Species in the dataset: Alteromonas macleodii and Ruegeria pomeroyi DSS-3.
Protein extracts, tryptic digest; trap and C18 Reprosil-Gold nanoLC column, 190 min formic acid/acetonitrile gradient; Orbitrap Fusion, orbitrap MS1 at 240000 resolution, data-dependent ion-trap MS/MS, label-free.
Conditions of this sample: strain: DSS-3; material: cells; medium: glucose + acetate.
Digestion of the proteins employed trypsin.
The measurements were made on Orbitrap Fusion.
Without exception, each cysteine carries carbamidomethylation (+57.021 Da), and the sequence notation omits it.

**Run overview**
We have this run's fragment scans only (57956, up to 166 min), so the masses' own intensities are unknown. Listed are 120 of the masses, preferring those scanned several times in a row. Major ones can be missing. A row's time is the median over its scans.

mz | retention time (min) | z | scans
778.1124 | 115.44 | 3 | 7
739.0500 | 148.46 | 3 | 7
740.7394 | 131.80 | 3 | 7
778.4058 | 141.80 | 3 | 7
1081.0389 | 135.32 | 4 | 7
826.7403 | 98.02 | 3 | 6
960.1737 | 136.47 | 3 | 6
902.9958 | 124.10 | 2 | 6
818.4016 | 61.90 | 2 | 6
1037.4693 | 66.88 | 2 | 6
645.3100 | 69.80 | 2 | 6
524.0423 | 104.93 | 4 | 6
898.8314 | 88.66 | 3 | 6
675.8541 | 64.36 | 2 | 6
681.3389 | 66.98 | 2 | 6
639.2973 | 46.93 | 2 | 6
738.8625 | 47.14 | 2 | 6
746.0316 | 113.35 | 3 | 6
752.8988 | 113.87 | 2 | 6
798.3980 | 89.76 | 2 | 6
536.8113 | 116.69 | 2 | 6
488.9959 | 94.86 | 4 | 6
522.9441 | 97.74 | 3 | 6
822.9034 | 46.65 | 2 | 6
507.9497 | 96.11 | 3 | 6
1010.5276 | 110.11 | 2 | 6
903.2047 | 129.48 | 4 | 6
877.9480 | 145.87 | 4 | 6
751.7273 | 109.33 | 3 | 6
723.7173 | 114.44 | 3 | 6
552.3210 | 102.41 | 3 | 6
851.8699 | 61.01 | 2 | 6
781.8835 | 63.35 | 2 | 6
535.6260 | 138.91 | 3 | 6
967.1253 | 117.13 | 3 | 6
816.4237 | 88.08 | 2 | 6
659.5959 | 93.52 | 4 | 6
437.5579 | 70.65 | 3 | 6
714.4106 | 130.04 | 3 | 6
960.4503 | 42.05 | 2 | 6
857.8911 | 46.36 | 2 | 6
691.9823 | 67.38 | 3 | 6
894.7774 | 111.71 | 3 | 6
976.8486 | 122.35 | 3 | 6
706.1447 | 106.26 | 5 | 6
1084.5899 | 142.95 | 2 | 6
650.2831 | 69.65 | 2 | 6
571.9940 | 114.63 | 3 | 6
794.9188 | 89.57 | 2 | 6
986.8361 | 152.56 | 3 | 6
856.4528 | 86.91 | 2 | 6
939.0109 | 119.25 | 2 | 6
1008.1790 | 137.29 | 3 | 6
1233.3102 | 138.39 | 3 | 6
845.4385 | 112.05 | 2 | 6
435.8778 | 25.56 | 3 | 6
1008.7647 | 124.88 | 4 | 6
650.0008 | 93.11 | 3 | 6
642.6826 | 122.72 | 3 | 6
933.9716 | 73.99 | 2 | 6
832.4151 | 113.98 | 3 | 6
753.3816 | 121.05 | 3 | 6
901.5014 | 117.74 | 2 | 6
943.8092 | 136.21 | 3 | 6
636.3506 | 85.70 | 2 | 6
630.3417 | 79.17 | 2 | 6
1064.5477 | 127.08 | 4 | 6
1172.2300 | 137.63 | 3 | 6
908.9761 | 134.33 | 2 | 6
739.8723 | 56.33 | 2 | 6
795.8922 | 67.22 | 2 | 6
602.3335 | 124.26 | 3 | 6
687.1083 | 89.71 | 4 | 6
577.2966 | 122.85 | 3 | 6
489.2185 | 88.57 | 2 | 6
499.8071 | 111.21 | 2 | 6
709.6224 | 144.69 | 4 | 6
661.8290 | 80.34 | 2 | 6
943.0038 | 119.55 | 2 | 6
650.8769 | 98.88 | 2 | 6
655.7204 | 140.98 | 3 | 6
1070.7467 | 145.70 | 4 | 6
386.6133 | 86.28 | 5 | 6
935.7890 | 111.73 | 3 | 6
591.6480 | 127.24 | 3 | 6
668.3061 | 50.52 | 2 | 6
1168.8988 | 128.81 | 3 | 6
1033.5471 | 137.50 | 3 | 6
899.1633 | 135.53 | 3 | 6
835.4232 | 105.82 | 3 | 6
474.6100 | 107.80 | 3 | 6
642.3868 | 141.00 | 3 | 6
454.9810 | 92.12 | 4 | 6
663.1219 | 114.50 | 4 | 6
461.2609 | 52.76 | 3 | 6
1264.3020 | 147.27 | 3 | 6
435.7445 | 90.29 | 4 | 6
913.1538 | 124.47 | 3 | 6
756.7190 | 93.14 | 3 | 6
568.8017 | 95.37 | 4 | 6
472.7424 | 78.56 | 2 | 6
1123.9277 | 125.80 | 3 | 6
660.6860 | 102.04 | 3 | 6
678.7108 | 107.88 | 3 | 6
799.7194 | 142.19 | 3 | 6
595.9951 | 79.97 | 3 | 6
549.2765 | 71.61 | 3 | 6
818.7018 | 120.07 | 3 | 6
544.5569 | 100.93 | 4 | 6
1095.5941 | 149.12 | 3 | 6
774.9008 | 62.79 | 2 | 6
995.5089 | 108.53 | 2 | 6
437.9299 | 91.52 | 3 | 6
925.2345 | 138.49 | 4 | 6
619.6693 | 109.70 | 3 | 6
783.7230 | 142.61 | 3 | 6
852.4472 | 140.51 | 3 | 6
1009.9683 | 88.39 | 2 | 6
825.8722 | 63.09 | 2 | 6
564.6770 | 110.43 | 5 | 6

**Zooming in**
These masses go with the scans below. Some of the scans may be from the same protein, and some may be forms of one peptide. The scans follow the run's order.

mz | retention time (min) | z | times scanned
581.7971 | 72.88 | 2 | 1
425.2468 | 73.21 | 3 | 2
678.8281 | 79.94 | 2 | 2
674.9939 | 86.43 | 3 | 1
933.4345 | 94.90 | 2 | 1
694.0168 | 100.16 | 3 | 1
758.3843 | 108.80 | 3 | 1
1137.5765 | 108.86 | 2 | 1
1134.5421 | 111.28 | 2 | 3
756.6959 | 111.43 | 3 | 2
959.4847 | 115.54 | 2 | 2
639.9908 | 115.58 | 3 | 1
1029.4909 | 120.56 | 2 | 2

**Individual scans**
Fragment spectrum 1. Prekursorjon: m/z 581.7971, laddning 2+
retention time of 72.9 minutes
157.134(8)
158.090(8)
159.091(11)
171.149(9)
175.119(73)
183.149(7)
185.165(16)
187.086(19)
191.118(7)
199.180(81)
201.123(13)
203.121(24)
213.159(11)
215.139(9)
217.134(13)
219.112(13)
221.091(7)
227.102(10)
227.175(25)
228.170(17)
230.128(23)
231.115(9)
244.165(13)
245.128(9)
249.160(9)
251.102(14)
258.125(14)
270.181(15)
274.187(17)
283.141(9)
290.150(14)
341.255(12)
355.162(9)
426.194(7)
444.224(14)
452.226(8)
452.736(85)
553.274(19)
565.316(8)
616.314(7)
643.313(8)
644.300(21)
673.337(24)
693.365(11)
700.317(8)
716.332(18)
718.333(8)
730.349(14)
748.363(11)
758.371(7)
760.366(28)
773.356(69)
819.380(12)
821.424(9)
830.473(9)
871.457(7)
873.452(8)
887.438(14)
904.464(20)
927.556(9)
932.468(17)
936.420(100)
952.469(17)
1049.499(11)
Marked peaks: 175.119 [y1] | 452.226 [y3] | 553.274 [y4] | 716.332 [y5] | 773.356 [y6] | 936.420 [y7] | 1049.499 [y8] | 227.175 [b2] | 158.090 [y1-NH3] | 693.365 [b6-H2O] | 199.180 [a2]
Match: LLYGYTNYR [confident, 99%]
Source protein: Autoinducer-binding transcriptional regulator, LuxR family (SPO1974, Q5LRZ6)

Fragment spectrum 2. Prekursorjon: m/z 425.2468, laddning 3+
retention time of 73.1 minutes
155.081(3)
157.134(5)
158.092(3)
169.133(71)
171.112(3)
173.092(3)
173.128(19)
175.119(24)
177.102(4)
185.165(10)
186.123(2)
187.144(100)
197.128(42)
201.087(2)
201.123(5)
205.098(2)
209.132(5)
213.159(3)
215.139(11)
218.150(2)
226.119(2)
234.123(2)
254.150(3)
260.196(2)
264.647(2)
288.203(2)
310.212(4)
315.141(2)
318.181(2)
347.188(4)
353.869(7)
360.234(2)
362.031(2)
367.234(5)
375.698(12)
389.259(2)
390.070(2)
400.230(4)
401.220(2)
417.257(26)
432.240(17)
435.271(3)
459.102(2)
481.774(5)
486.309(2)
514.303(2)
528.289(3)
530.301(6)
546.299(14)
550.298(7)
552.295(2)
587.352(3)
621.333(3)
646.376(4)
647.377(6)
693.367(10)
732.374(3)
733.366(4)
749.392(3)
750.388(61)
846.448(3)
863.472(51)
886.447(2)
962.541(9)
Marked peaks: 175.119 [y1] | 360.234 [y3] | 417.257 [y4] | 209.132 [y4^2] | 546.299 [y5] | 693.367 [y6] | 347.188 [y6^2] | 750.388 [y7] | 375.698 [y7^2] | 863.472 [y8] | 432.240 [y8^2] | 962.541 [y9] | 481.774 [y9^2] | 530.301 [y10^2] | 353.869 [y10^3] | 215.139 [b2] | 158.092 [y1-NH3] | 400.230 [y4-NH3] | 528.289 [y5-H2O] | 264.647 [y5-H2O^2] | 732.374 [y7-H2O] | 733.366 [y7-NH3] | 846.448 [y8-NH3] | 197.128 [b2-H2O] | 187.144 [a2] | 171.112 [int(IG)] | 177.102 [int(GF-CO)] | 185.165 [int(VI-CO)] | 186.123 [int(GK)] | 205.098 [int(GF)] | 213.159 [int(VI)] | 310.212 [int(IPV)] | 318.181 [int(IGF)] | 367.234 [int(PVIG)] | 514.303 [int(PVIGF)]
Match: TIPVIGFEGGKR [confident, 99%]
Source protein: Branched-chain amino acid ABC transporter, periplasmic branched-chain amino acid binding protein (SPO1830, Q5LSD8)

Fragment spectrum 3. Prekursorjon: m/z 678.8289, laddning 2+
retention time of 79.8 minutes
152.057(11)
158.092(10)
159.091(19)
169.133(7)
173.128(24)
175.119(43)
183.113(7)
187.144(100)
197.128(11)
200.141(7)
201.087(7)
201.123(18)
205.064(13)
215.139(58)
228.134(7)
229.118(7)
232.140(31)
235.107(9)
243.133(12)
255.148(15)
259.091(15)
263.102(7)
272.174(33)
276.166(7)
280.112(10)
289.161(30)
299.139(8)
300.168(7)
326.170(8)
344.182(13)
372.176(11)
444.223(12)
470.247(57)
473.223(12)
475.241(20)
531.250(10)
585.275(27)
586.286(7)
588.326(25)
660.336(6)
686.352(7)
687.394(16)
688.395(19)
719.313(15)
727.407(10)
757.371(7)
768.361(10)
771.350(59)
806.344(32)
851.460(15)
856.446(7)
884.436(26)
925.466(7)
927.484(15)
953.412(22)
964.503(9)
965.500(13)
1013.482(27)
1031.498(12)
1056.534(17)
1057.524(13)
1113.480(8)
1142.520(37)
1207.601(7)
Marked peaks: 175.119 [y1] | 276.166 [y2] | 470.247 [y4] | 585.275 [y5] | 771.350 [y6] | 884.436 [y7] | 1013.482 [y8] | 1142.520 [y9] | 215.139 [b2] | 344.182 [b3] | 473.223 [b4] | 158.092 [y1-NH3] | 197.128 [b2-H2O] | 326.170 [b3-H2O] | 187.144 [a2] | 243.133 [int(LE)] | 259.091 [int(EE)] | 272.174 [int(LW-CO)] | 300.168 [int(LW)] | 372.176 [int(LEE)] | 159.091 [imm. W]
Match: TLEELWDGHTR [confident, 99%]
Source protein: Autoinducer-binding transcriptional regulator, LuxR family (SPO1974, Q5LRZ6)

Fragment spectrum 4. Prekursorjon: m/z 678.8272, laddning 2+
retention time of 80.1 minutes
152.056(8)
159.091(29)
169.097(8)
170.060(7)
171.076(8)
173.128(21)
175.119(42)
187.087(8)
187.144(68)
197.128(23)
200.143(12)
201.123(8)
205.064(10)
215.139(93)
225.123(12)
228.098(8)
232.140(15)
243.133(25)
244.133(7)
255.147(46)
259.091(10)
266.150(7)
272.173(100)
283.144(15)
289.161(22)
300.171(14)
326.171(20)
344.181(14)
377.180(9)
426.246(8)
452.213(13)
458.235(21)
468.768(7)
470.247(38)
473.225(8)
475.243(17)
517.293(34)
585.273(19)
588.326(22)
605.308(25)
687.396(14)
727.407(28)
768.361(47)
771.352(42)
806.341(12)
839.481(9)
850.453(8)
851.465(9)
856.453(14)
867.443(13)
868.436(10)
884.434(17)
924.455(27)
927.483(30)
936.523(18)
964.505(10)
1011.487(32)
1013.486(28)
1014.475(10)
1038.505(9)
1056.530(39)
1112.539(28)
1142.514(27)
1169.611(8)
The same precursor as scan 3 and at about the same time. Shared peaks include that scan's b4, y1, y4, y5, y6, y7, y8 and y9.
Marked peaks: 175.119 [y1] | 470.247 [y4] | 585.273 [y5] | 771.352 [y6] | 884.434 [y7] | 1013.486 [y8] | 1142.514 [y9] | 215.139 [b2] | 344.181 [b3] | 473.225 [b4] | 197.128 [b2-H2O] | 326.171 [b3-H2O] | 187.144 [a2] | 159.091 [imm. W]
Match: TLEELWDGHTR [confident, 99%]
Source protein: Autoinducer-binding transcriptional regulator, LuxR family (SPO1974, Q5LRZ6)
Likely co-fragmented peptide: ELTSGVYFGEPR (2+), giving 243.133 [b2] | 272.173 [y2] | 458.235 [y4] | 924.455 [y8] | 1011.487 [y9] | 1112.539 [y10]

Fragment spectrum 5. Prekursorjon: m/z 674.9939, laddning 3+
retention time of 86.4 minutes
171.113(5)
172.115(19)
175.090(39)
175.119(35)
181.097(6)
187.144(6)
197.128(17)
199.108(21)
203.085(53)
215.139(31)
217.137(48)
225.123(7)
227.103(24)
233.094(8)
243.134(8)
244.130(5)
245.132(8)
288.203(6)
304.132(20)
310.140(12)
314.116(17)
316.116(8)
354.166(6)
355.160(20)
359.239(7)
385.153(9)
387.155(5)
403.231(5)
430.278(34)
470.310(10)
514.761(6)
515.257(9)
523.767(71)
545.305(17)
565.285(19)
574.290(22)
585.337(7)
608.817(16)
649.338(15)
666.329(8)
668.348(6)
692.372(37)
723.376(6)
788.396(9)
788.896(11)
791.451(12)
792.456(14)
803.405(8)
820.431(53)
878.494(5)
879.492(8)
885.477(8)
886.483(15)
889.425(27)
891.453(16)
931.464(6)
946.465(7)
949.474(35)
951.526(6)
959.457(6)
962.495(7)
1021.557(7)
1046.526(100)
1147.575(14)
Marked peaks: 175.119 [y1] | 608.817 [y10^2] | 666.329 [y11^2] | 788.396 [y13^2] | 889.425 [y15^2] | 245.132 [b2] | 668.348 [y5-NH3] | 217.137 [a2] | 788.896 [y13^2 13C]
Match: MISDMLDSETLTPQERR at M+1 [fairly confident, 90%]
Source protein: Autoinducer-binding transcriptional regulator, LuxR family (SPO1974, Q5LRZ6)

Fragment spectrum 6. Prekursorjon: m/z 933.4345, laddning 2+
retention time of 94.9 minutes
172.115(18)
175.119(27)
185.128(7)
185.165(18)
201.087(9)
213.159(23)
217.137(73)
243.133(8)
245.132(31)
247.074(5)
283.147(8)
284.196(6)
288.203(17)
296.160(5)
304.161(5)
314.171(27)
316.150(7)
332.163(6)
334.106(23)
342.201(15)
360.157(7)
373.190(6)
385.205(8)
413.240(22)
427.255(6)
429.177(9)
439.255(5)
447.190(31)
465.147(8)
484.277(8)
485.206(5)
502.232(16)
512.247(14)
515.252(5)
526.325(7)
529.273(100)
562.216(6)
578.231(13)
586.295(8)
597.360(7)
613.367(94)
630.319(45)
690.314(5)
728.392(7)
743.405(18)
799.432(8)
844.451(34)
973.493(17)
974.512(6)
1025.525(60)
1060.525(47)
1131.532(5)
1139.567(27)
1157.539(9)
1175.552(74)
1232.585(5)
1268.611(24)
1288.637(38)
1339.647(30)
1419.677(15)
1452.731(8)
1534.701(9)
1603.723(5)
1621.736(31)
Marked peaks: 175.119 [y1] | 304.161 [y2] | 529.273 [y4] | 630.319 [y5] | 743.405 [y6] | 844.451 [y7] | 973.493 [y8] | 1060.525 [y9] | 1175.552 [y10] | 1288.637 [y11] | 1419.677 [y12] | 1534.701 [y13] | 1621.736 [y14] | 245.132 [b2] | 332.163 [b3] | 447.190 [b4] | 578.231 [b5] | 512.247 [y4-NH3] | 1157.539 [y10-H2O] | 1603.723 [y14-H2O] | 429.177 [b4-H2O] | 217.137 [a2] | 247.074 [int(DM)] | 316.150 [int(ISD)] | 334.106 [int(SDM)] | 360.157 [int(DML)]
Match: MISDMLDSETLTPQER [confident, 99%]
Source protein: Autoinducer-binding transcriptional regulator, LuxR family (SPO1974, Q5LRZ6)
Likely co-fragmented peptide: VLEALAENPEADPVELR (2+), giving 213.159 [b2] | 288.203 [y2] | 342.201 [b3] | 413.240 [b4] | 526.325 [b5] | 597.360 [b6] | 613.367 [y5] | 728.392 [y6] | 799.432 [y7] | 1025.525 [y9] | 1139.567 [y10] | 1268.611 [y11] | 1339.647 [y12] | 1452.731 [y13]

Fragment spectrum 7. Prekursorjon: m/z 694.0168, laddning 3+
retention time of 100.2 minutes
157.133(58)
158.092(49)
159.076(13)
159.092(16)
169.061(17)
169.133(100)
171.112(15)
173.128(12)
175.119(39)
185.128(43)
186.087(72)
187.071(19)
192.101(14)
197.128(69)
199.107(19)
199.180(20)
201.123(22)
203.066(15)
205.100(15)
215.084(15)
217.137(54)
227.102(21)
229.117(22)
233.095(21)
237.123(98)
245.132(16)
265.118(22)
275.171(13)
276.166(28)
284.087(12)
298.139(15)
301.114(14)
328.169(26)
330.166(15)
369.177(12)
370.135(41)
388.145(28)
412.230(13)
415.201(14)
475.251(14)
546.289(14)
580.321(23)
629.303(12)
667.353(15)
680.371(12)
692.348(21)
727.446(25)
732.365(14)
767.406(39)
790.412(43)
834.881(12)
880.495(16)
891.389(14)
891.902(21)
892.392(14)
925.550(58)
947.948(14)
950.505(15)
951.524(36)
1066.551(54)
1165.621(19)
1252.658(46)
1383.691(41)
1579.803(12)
Marked peaks: 175.119 [y1] | 276.166 [y2] | 680.371 [y5] | 767.406 [y6] | 880.495 [y7] | 951.524 [y8] | 1066.551 [y9] | 1165.621 [y10] | 1252.658 [y11] | 1383.691 [y12] | 692.348 [y12^2] | 1579.803 [y14] | 790.412 [y14^2] | 186.087 [b2] | 301.114 [b3] | 388.145 [b4] | 169.061 [b2-NH3] | 284.087 [b3-NH3] | 370.135 [b4-H2O] | 158.092 [a2] | 328.169 [int(PVM)] | 415.201 [int(PVMS)]
Match: NADSIPVMSVDAISFKETR [confident, 99%]
Source protein: Branched-chain amino acid ABC transporter, periplasmic branched-chain amino acid binding protein (SPO1830, Q5LSD8)

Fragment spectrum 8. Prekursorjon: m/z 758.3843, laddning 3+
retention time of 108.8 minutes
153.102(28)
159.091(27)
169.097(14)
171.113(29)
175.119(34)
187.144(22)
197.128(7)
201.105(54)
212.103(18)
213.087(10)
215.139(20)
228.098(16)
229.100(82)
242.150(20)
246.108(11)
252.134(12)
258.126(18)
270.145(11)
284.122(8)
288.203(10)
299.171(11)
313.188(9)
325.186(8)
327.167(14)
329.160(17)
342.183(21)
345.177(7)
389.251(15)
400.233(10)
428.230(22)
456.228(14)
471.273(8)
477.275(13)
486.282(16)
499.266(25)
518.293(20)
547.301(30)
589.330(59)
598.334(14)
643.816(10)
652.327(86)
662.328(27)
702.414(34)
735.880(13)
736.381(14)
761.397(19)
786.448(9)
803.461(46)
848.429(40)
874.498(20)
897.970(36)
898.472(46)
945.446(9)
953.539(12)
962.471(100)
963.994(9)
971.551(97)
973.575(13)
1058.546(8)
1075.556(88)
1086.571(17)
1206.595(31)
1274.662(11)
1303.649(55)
Marked peaks: 175.119 [y1] | 288.203 [y2] | 389.251 [y3] | 518.293 [y4] | 589.330 [y5] | 702.414 [y6] | 803.461 [y7] | 874.498 [y8] | 971.551 [y9] | 486.282 [y9^2] | 1086.571 [y10] | 1274.662 [y12] | 171.113 [b2] | 242.150 [b3] | 428.230 [b4] | 499.266 [b5] | 598.334 [b6] | 953.539 [y9-H2O] | 477.275 [y9-H2O^2] | 153.102 [b2-H2O] | 400.233 [a4] | 471.273 [a5] | 228.098 [int(GST-H2O)] | 246.108 [int(GST)] | 252.134 [int(PAT-H2O)] | 270.145 [int(PAT)] | 284.122 [int(DPA)] | 329.160 [int(AWA)] | 159.091 [imm. W]
Match: AVAWAVEQSGSTDPATLAETLR [confident, 99%]
Source protein: Branched-chain amino acid ABC transporter, periplasmic branched-chain amino acid binding protein (SPO1830, Q5LSD8)

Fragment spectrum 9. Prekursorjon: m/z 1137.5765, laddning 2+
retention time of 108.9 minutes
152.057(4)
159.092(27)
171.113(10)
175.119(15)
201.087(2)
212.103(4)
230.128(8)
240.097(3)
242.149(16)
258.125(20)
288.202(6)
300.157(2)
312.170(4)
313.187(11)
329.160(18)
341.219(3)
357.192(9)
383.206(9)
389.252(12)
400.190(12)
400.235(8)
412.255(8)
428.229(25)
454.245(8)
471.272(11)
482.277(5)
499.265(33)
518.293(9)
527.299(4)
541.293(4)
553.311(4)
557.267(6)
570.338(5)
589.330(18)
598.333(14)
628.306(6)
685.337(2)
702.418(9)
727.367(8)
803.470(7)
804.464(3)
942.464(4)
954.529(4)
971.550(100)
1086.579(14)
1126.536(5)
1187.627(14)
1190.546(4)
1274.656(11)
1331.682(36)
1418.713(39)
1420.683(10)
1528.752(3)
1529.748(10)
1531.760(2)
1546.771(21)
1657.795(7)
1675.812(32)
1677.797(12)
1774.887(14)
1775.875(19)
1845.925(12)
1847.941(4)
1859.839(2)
Marked peaks: 175.119 [y1] | 288.202 [y2] | 389.252 [y3] | 518.293 [y4] | 589.330 [y5] | 702.418 [y6] | 803.470 [y7] | 971.550 [y9] | 1086.579 [y10] | 1187.627 [y11] | 1274.656 [y12] | 1331.682 [y13] | 1418.713 [y14] | 1546.771 [y15] | 1675.812 [y16] | 1774.887 [y17] | 1845.925 [y18] | 171.113 [b2] | 242.149 [b3] | 428.229 [b4] | 499.265 [b5] | 598.333 [b6] | 942.464 [b9] | 954.529 [y9-NH3] | 1528.752 [y15-H2O] | 1529.748 [y15-NH3] | 1657.795 [y16-H2O] | 400.235 [a4] | 471.272 [a5] | 570.338 [a6] | 201.087 [int(AE)] | 230.128 [int(AW-CO)] | 258.125 [int(AW)] | 300.157 [int(AVE)] | 329.160 [int(AWA)] | 357.192 [int(VAW)] | 159.092 [imm. W]
Match: AVAWAVEQSGSTDPATLAETLR at M+1 [confident, 99%]
Source protein: Branched-chain amino acid ABC transporter, periplasmic branched-chain amino acid binding protein (SPO1830, Q5LSD8)

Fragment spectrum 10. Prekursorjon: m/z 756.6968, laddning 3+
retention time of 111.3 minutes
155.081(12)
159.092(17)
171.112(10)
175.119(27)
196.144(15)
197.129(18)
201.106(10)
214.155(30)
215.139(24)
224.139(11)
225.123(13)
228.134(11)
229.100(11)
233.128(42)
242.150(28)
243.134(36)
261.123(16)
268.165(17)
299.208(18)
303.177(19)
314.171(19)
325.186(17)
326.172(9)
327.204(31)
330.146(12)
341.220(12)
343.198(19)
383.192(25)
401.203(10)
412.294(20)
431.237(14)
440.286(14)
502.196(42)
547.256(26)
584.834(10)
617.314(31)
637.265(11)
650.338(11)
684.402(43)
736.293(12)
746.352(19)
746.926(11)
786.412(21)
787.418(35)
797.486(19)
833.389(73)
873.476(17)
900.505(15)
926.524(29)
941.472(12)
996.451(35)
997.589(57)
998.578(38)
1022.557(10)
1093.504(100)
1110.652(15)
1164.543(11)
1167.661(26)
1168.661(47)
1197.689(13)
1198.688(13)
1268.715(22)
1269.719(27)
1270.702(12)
Marked peaks: 175.119 [y1] | 303.177 [y3] | 431.237 [y4] | 617.314 [y5] | 746.352 [y6] | 833.389 [y7] | 996.451 [y8] | 1093.504 [y9] | 547.256 [y9^2] | 1164.543 [y10] | 171.112 [b2] | 341.220 [b4] | 440.286 [b5] | 941.472 [b10] | 412.294 [a5] | 228.134 [int(GLG)] | 327.204 [int(GLGV)] | 330.146 [int(PMT)] | 502.196 [int(PMTGD)] | 159.092 [imm. W]
Match: IGLGVPMTGDYAPYSEWQGAR [confident, 99%]
Source protein: Branched-chain amino acid ABC transporter, periplasmic branched-chain amino acid binding protein (SPO1830, Q5LSD8)

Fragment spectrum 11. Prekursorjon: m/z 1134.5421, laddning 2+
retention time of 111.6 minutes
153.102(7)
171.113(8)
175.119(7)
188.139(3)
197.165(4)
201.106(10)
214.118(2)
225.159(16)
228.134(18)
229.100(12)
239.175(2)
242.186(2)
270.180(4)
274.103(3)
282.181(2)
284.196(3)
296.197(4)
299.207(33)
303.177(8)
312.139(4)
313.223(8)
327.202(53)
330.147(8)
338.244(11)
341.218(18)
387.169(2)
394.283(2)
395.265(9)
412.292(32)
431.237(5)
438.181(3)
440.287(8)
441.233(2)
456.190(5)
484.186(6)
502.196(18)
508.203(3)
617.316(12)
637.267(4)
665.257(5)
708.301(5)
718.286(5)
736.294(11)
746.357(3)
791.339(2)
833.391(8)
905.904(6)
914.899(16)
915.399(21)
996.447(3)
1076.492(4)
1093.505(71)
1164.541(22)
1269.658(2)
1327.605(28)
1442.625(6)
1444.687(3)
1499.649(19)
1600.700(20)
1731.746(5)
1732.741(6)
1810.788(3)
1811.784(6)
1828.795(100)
The same neutral mass as scan 10, at another charge and at about the same time. Shared peaks include scan 10's y3, y4, y5, y6, y7, y8, y9 and y10.
Marked peaks: 175.119 [y1] | 303.177 [y3] | 431.237 [y4] | 617.316 [y5] | 746.357 [y6] | 833.391 [y7] | 996.447 [y8] | 1093.505 [y9] | 1164.541 [y10] | 1327.605 [y11] | 1442.625 [y12] | 1499.649 [y13] | 1600.700 [y14] | 1731.746 [y15] | 1828.795 [y16] | 914.899 [y16^2] | 171.113 [b2] | 284.196 [b3] | 341.218 [b4] | 440.287 [b5] | 1810.788 [y16-H2O] | 905.904 [y16-H2O^2] | 153.102 [b2-H2O] | 313.223 [a4] | 412.292 [a5] | 201.106 [int(PM-CO)] | 228.134 [int(GLG)] | 229.100 [int(PM)] | 270.180 [int(LGV)] | 274.103 [int(TGD)] | 312.139 [int(PMT-H2O)] | 327.202 [int(GLGV)] | 330.147 [int(PMT)] | 387.169 [int(PMTG)] | 502.196 [int(PMTGD)] | 665.257 [int(PMTGDY)] | 791.339 [int(PYSEWQ)] | 915.399 [y16^2 13C] | 1732.741 [y15 13C] | 1811.784 [y16-H2O 13C]
Match: IGLGVPMTGDYAPYSEWQGAR [confident, 99%]
Source protein: Branched-chain amino acid ABC transporter, periplasmic branched-chain amino acid binding protein (SPO1830, Q5LSD8)

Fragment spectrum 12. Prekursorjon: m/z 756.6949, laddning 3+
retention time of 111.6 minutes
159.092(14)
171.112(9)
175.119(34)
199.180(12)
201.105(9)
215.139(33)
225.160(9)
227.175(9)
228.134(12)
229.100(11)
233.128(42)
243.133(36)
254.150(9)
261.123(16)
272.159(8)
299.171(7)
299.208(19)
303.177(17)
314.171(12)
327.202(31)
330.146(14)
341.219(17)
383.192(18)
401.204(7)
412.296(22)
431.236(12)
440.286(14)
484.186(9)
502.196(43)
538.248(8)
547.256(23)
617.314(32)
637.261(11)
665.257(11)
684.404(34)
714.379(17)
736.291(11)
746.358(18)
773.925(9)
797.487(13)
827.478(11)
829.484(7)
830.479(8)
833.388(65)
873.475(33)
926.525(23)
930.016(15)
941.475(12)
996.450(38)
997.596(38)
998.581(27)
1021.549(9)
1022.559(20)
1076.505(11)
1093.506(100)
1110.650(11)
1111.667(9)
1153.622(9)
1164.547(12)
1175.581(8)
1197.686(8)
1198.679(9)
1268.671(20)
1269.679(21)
Same precursor as scan 10 and at about the same time. Shared peaks include that scan's y4, y5, y6, y7, y8, y9, y9^2 and y10.
Marked peaks: 175.119 [y1] | 303.177 [y3] | 431.236 [y4] | 617.314 [y5] | 746.358 [y6] | 833.388 [y7] | 996.450 [y8] | 1093.506 [y9] | 547.256 [y9^2] | 1164.547 [y10] | 171.112 [b2] | 341.219 [b4] | 440.286 [b5] | 941.475 [b10] | 1175.581 [b12] | 538.248 [y9-H2O^2] | 228.134 [int(GLG)] | 254.150 [int(GVP)] | 327.202 [int(GLGV)] | 330.146 [int(PMT)] | 502.196 [int(PMTGD)] | 665.257 [int(PMTGDY)] | 159.092 [imm. W]
Match: IGLGVPMTGDYAPYSEWQGAR [confident, 99%]
Source protein: Branched-chain amino acid ABC transporter, periplasmic branched-chain amino acid binding protein (SPO1830, Q5LSD8)

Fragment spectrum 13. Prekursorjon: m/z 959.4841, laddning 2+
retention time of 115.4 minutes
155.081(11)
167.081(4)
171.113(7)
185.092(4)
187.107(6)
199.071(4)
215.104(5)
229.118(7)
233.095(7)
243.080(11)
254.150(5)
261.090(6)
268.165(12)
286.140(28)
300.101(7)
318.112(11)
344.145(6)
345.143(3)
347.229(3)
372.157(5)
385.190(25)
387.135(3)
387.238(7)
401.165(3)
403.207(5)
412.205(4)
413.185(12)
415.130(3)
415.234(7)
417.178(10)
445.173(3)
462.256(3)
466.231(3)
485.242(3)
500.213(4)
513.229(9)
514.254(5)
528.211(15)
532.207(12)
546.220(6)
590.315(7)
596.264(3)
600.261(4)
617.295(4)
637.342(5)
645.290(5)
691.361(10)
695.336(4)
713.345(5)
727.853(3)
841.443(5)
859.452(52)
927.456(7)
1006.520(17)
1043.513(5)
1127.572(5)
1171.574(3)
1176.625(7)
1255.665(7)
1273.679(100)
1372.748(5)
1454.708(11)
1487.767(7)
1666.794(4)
Marked peaks: 347.229 [y3] | 462.256 [y4] | 590.315 [y6] | 691.361 [y7] | 859.452 [y9] | 1006.520 [y10] | 1176.625 [y12] | 1273.679 [y13] | 637.342 [y13^2] | 1372.748 [y14] | 1487.767 [y15] | 261.090 [b2] | 318.112 [b3] | 546.220 [b5] | 645.290 [b6] | 841.443 [y9-H2O] | 1255.665 [y13-H2O] | 243.080 [b2-H2O] | 300.101 [b3-H2O] | 413.185 [b4-H2O] | 528.211 [b5-H2O] | 233.095 [a2] | 617.295 [a6] | 155.081 [int(PG)] | 171.113 [int(GI)] | 187.107 [int(DV-CO)] | 215.104 [int(DV)] | 229.118 [int(ID)] | 254.150 [int(VPG)] | 268.165 [int(PGL)] | 286.140 [int(GID)] | 345.143 [int(TGAD)] | 415.234 [int(PGLF)] | 417.178 [int(MGID)] | 513.229 [int(PATGAD)]
Match: EMGIDVPGLFPATGADTVK [confident, 99%]
Source protein: Branched-chain amino acid ABC transporter, periplasmic branched-chain amino acid binding protein (SPO1830, Q5LSD8)

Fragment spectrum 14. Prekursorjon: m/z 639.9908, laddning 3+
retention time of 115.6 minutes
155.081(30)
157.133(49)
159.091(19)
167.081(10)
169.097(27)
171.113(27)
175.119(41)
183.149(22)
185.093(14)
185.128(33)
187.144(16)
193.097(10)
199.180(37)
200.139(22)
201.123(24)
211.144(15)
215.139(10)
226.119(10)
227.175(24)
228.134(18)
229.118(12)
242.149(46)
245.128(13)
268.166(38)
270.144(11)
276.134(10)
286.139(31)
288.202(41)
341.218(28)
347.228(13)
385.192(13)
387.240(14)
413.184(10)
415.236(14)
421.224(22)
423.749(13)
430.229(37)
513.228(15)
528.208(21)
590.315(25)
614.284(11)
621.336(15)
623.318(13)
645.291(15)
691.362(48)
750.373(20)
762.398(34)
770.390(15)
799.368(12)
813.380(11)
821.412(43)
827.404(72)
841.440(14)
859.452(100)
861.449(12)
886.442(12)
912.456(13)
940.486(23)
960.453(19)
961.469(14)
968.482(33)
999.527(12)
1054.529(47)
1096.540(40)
Same neutral mass as scan 13, at another charge and at about the same time. Shared peaks include scan 13's b6, y3, y6, y7 and y9.
Marked peaks: 347.228 [y3] | 590.315 [y6] | 691.362 [y7] | 762.398 [y8] | 859.452 [y9] | 430.229 [y9^2] | 645.291 [b6] | 799.368 [b8] | 912.456 [b9] | 841.440 [y9-H2O] | 421.224 [y9-H2O^2] | 886.442 [y18-NH3^2] | 413.184 [b4-H2O] | 528.208 [b5-H2O] | 268.166 [int(PGL)] | 270.144 [int(PAT)] | 286.139 [int(GID)] | 415.236 [int(PGLF)] | 513.228 [int(PATGAD)]
Match: EMGIDVPGLFPATGADTVK [fairly confident, 90%]
Source protein: Branched-chain amino acid ABC transporter, periplasmic branched-chain amino acid binding protein (SPO1830, Q5LSD8)

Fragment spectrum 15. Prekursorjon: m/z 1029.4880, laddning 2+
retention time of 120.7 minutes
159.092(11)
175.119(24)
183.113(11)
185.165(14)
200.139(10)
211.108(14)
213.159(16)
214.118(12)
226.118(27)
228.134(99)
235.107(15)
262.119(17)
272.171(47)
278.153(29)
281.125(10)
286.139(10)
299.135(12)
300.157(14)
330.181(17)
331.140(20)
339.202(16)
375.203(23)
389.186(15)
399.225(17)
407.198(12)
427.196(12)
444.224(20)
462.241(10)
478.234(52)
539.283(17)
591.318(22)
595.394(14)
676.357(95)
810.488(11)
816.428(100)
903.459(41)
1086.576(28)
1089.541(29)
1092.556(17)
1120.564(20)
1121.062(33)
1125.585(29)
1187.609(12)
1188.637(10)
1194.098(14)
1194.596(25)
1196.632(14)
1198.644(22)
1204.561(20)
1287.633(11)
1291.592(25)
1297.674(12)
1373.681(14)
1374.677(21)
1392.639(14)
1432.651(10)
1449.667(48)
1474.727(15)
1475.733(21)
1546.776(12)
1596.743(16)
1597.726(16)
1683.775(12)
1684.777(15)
Marked peaks: 278.153 [y2] | 407.198 [y3] | 478.234 [y4] | 591.318 [y5] | 816.428 [y7] | 903.459 [y8] | 1089.541 [y9] | 1204.561 [y10] | 1291.592 [y11] | 1392.639 [y12] | 1449.667 [y13] | 1596.743 [y14] | 1683.775 [y15] | 228.134 [b2] | 375.203 [b3] | 389.186 [y3-H2O] | 1432.651 [y13-NH3] | 211.108 [b2-NH3] | 444.224 [b4-H2O] | 200.139 [a2] | 226.118 [int(PQ)] | 235.107 [int(FS)] | 262.119 [int(NF)] | 339.202 [int(PQI)] | 539.283 [int(PQIAE)] | 159.092 [imm. W] | 1684.777 [y15 13C]
Match: LNFSFGTSDWSPQIAEMK [confident, 99%]
Source protein: Branched-chain amino acid ABC transporter, periplasmic branched-chain amino acid binding protein (SPO1830, Q5LSD8)
Likely co-fragmented peptide: LVADLATGETPVVDPWAFR (2+), giving 175.119 [y1] | 213.159 [b2] | 399.225 [b4] | 676.357 [y5] | 1086.576 [y9] | 1373.681 [y12] | 1474.727 [y13]

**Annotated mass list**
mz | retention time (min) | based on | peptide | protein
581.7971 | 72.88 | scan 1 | LLYGYTNYR | Autoinducer-binding transcriptional regulator, LuxR family (Q5LRZ6)
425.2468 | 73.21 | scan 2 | TIPVIGFEGGKR | Branched-chain amino acid ABC transporter, periplasmic branched-chain amino acid binding protein (Q5LSD8)
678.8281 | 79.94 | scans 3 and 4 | TLEELWDGHTR | Autoinducer-binding transcriptional regulator, LuxR family (Q5LRZ6)
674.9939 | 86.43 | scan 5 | MISDMLDSETLTPQERR at M+1 | Autoinducer-binding transcriptional regulator, LuxR family (Q5LRZ6)
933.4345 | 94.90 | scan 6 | MISDMLDSETLTPQER | Autoinducer-binding transcriptional regulator, LuxR family (Q5LRZ6)
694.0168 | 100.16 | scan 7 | NADSIPVMSVDAISFKETR | Branched-chain amino acid ABC transporter, periplasmic branched-chain amino acid binding protein (Q5LSD8)
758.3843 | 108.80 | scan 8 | AVAWAVEQSGSTDPATLAETLR | Branched-chain amino acid ABC transporter, periplasmic branched-chain amino acid binding protein (Q5LSD8)
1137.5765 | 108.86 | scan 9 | AVAWAVEQSGSTDPATLAETLR at M+1 | Branched-chain amino acid ABC transporter, periplasmic branched-chain amino acid binding protein (Q5LSD8)
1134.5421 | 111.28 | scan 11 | IGLGVPMTGDYAPYSEWQGAR | Branched-chain amino acid ABC transporter, periplasmic branched-chain amino acid binding protein (Q5LSD8)
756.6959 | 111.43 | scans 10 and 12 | IGLGVPMTGDYAPYSEWQGAR | Branched-chain amino acid ABC transporter, periplasmic branched-chain amino acid binding protein (Q5LSD8)
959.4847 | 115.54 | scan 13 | EMGIDVPGLFPATGADTVK | Branched-chain amino acid ABC transporter, periplasmic branched-chain amino acid binding protein (Q5LSD8)
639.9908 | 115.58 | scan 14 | EMGIDVPGLFPATGADTVK | Branched-chain amino acid ABC transporter, periplasmic branched-chain amino acid binding protein (Q5LSD8)
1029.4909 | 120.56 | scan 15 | LNFSFGTSDWSPQIAEMK | Branched-chain amino acid ABC transporter, periplasmic branched-chain amino acid binding protein (Q5LSD8)

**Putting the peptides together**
- Scans 1, 3, 4, 5 and 6: 4 peptides of Autoinducer-binding transcriptional regulator, LuxR family (SPO1974, Q5LRZ6). These scans cover residues 13-23, 33-41 and 92-108 of its 249 residues.
- Scans 2, 7, 8, 9, 10, 11, 12, 13, 14 and 15: 6 peptides of Branched-chain amino acid ABC transporter, periplasmic branched-chain amino acid binding protein (SPO1830, Q5LSD8). These scans cover residues 26-46, 193-210, 292-351 and 357-368 of its 384 residues.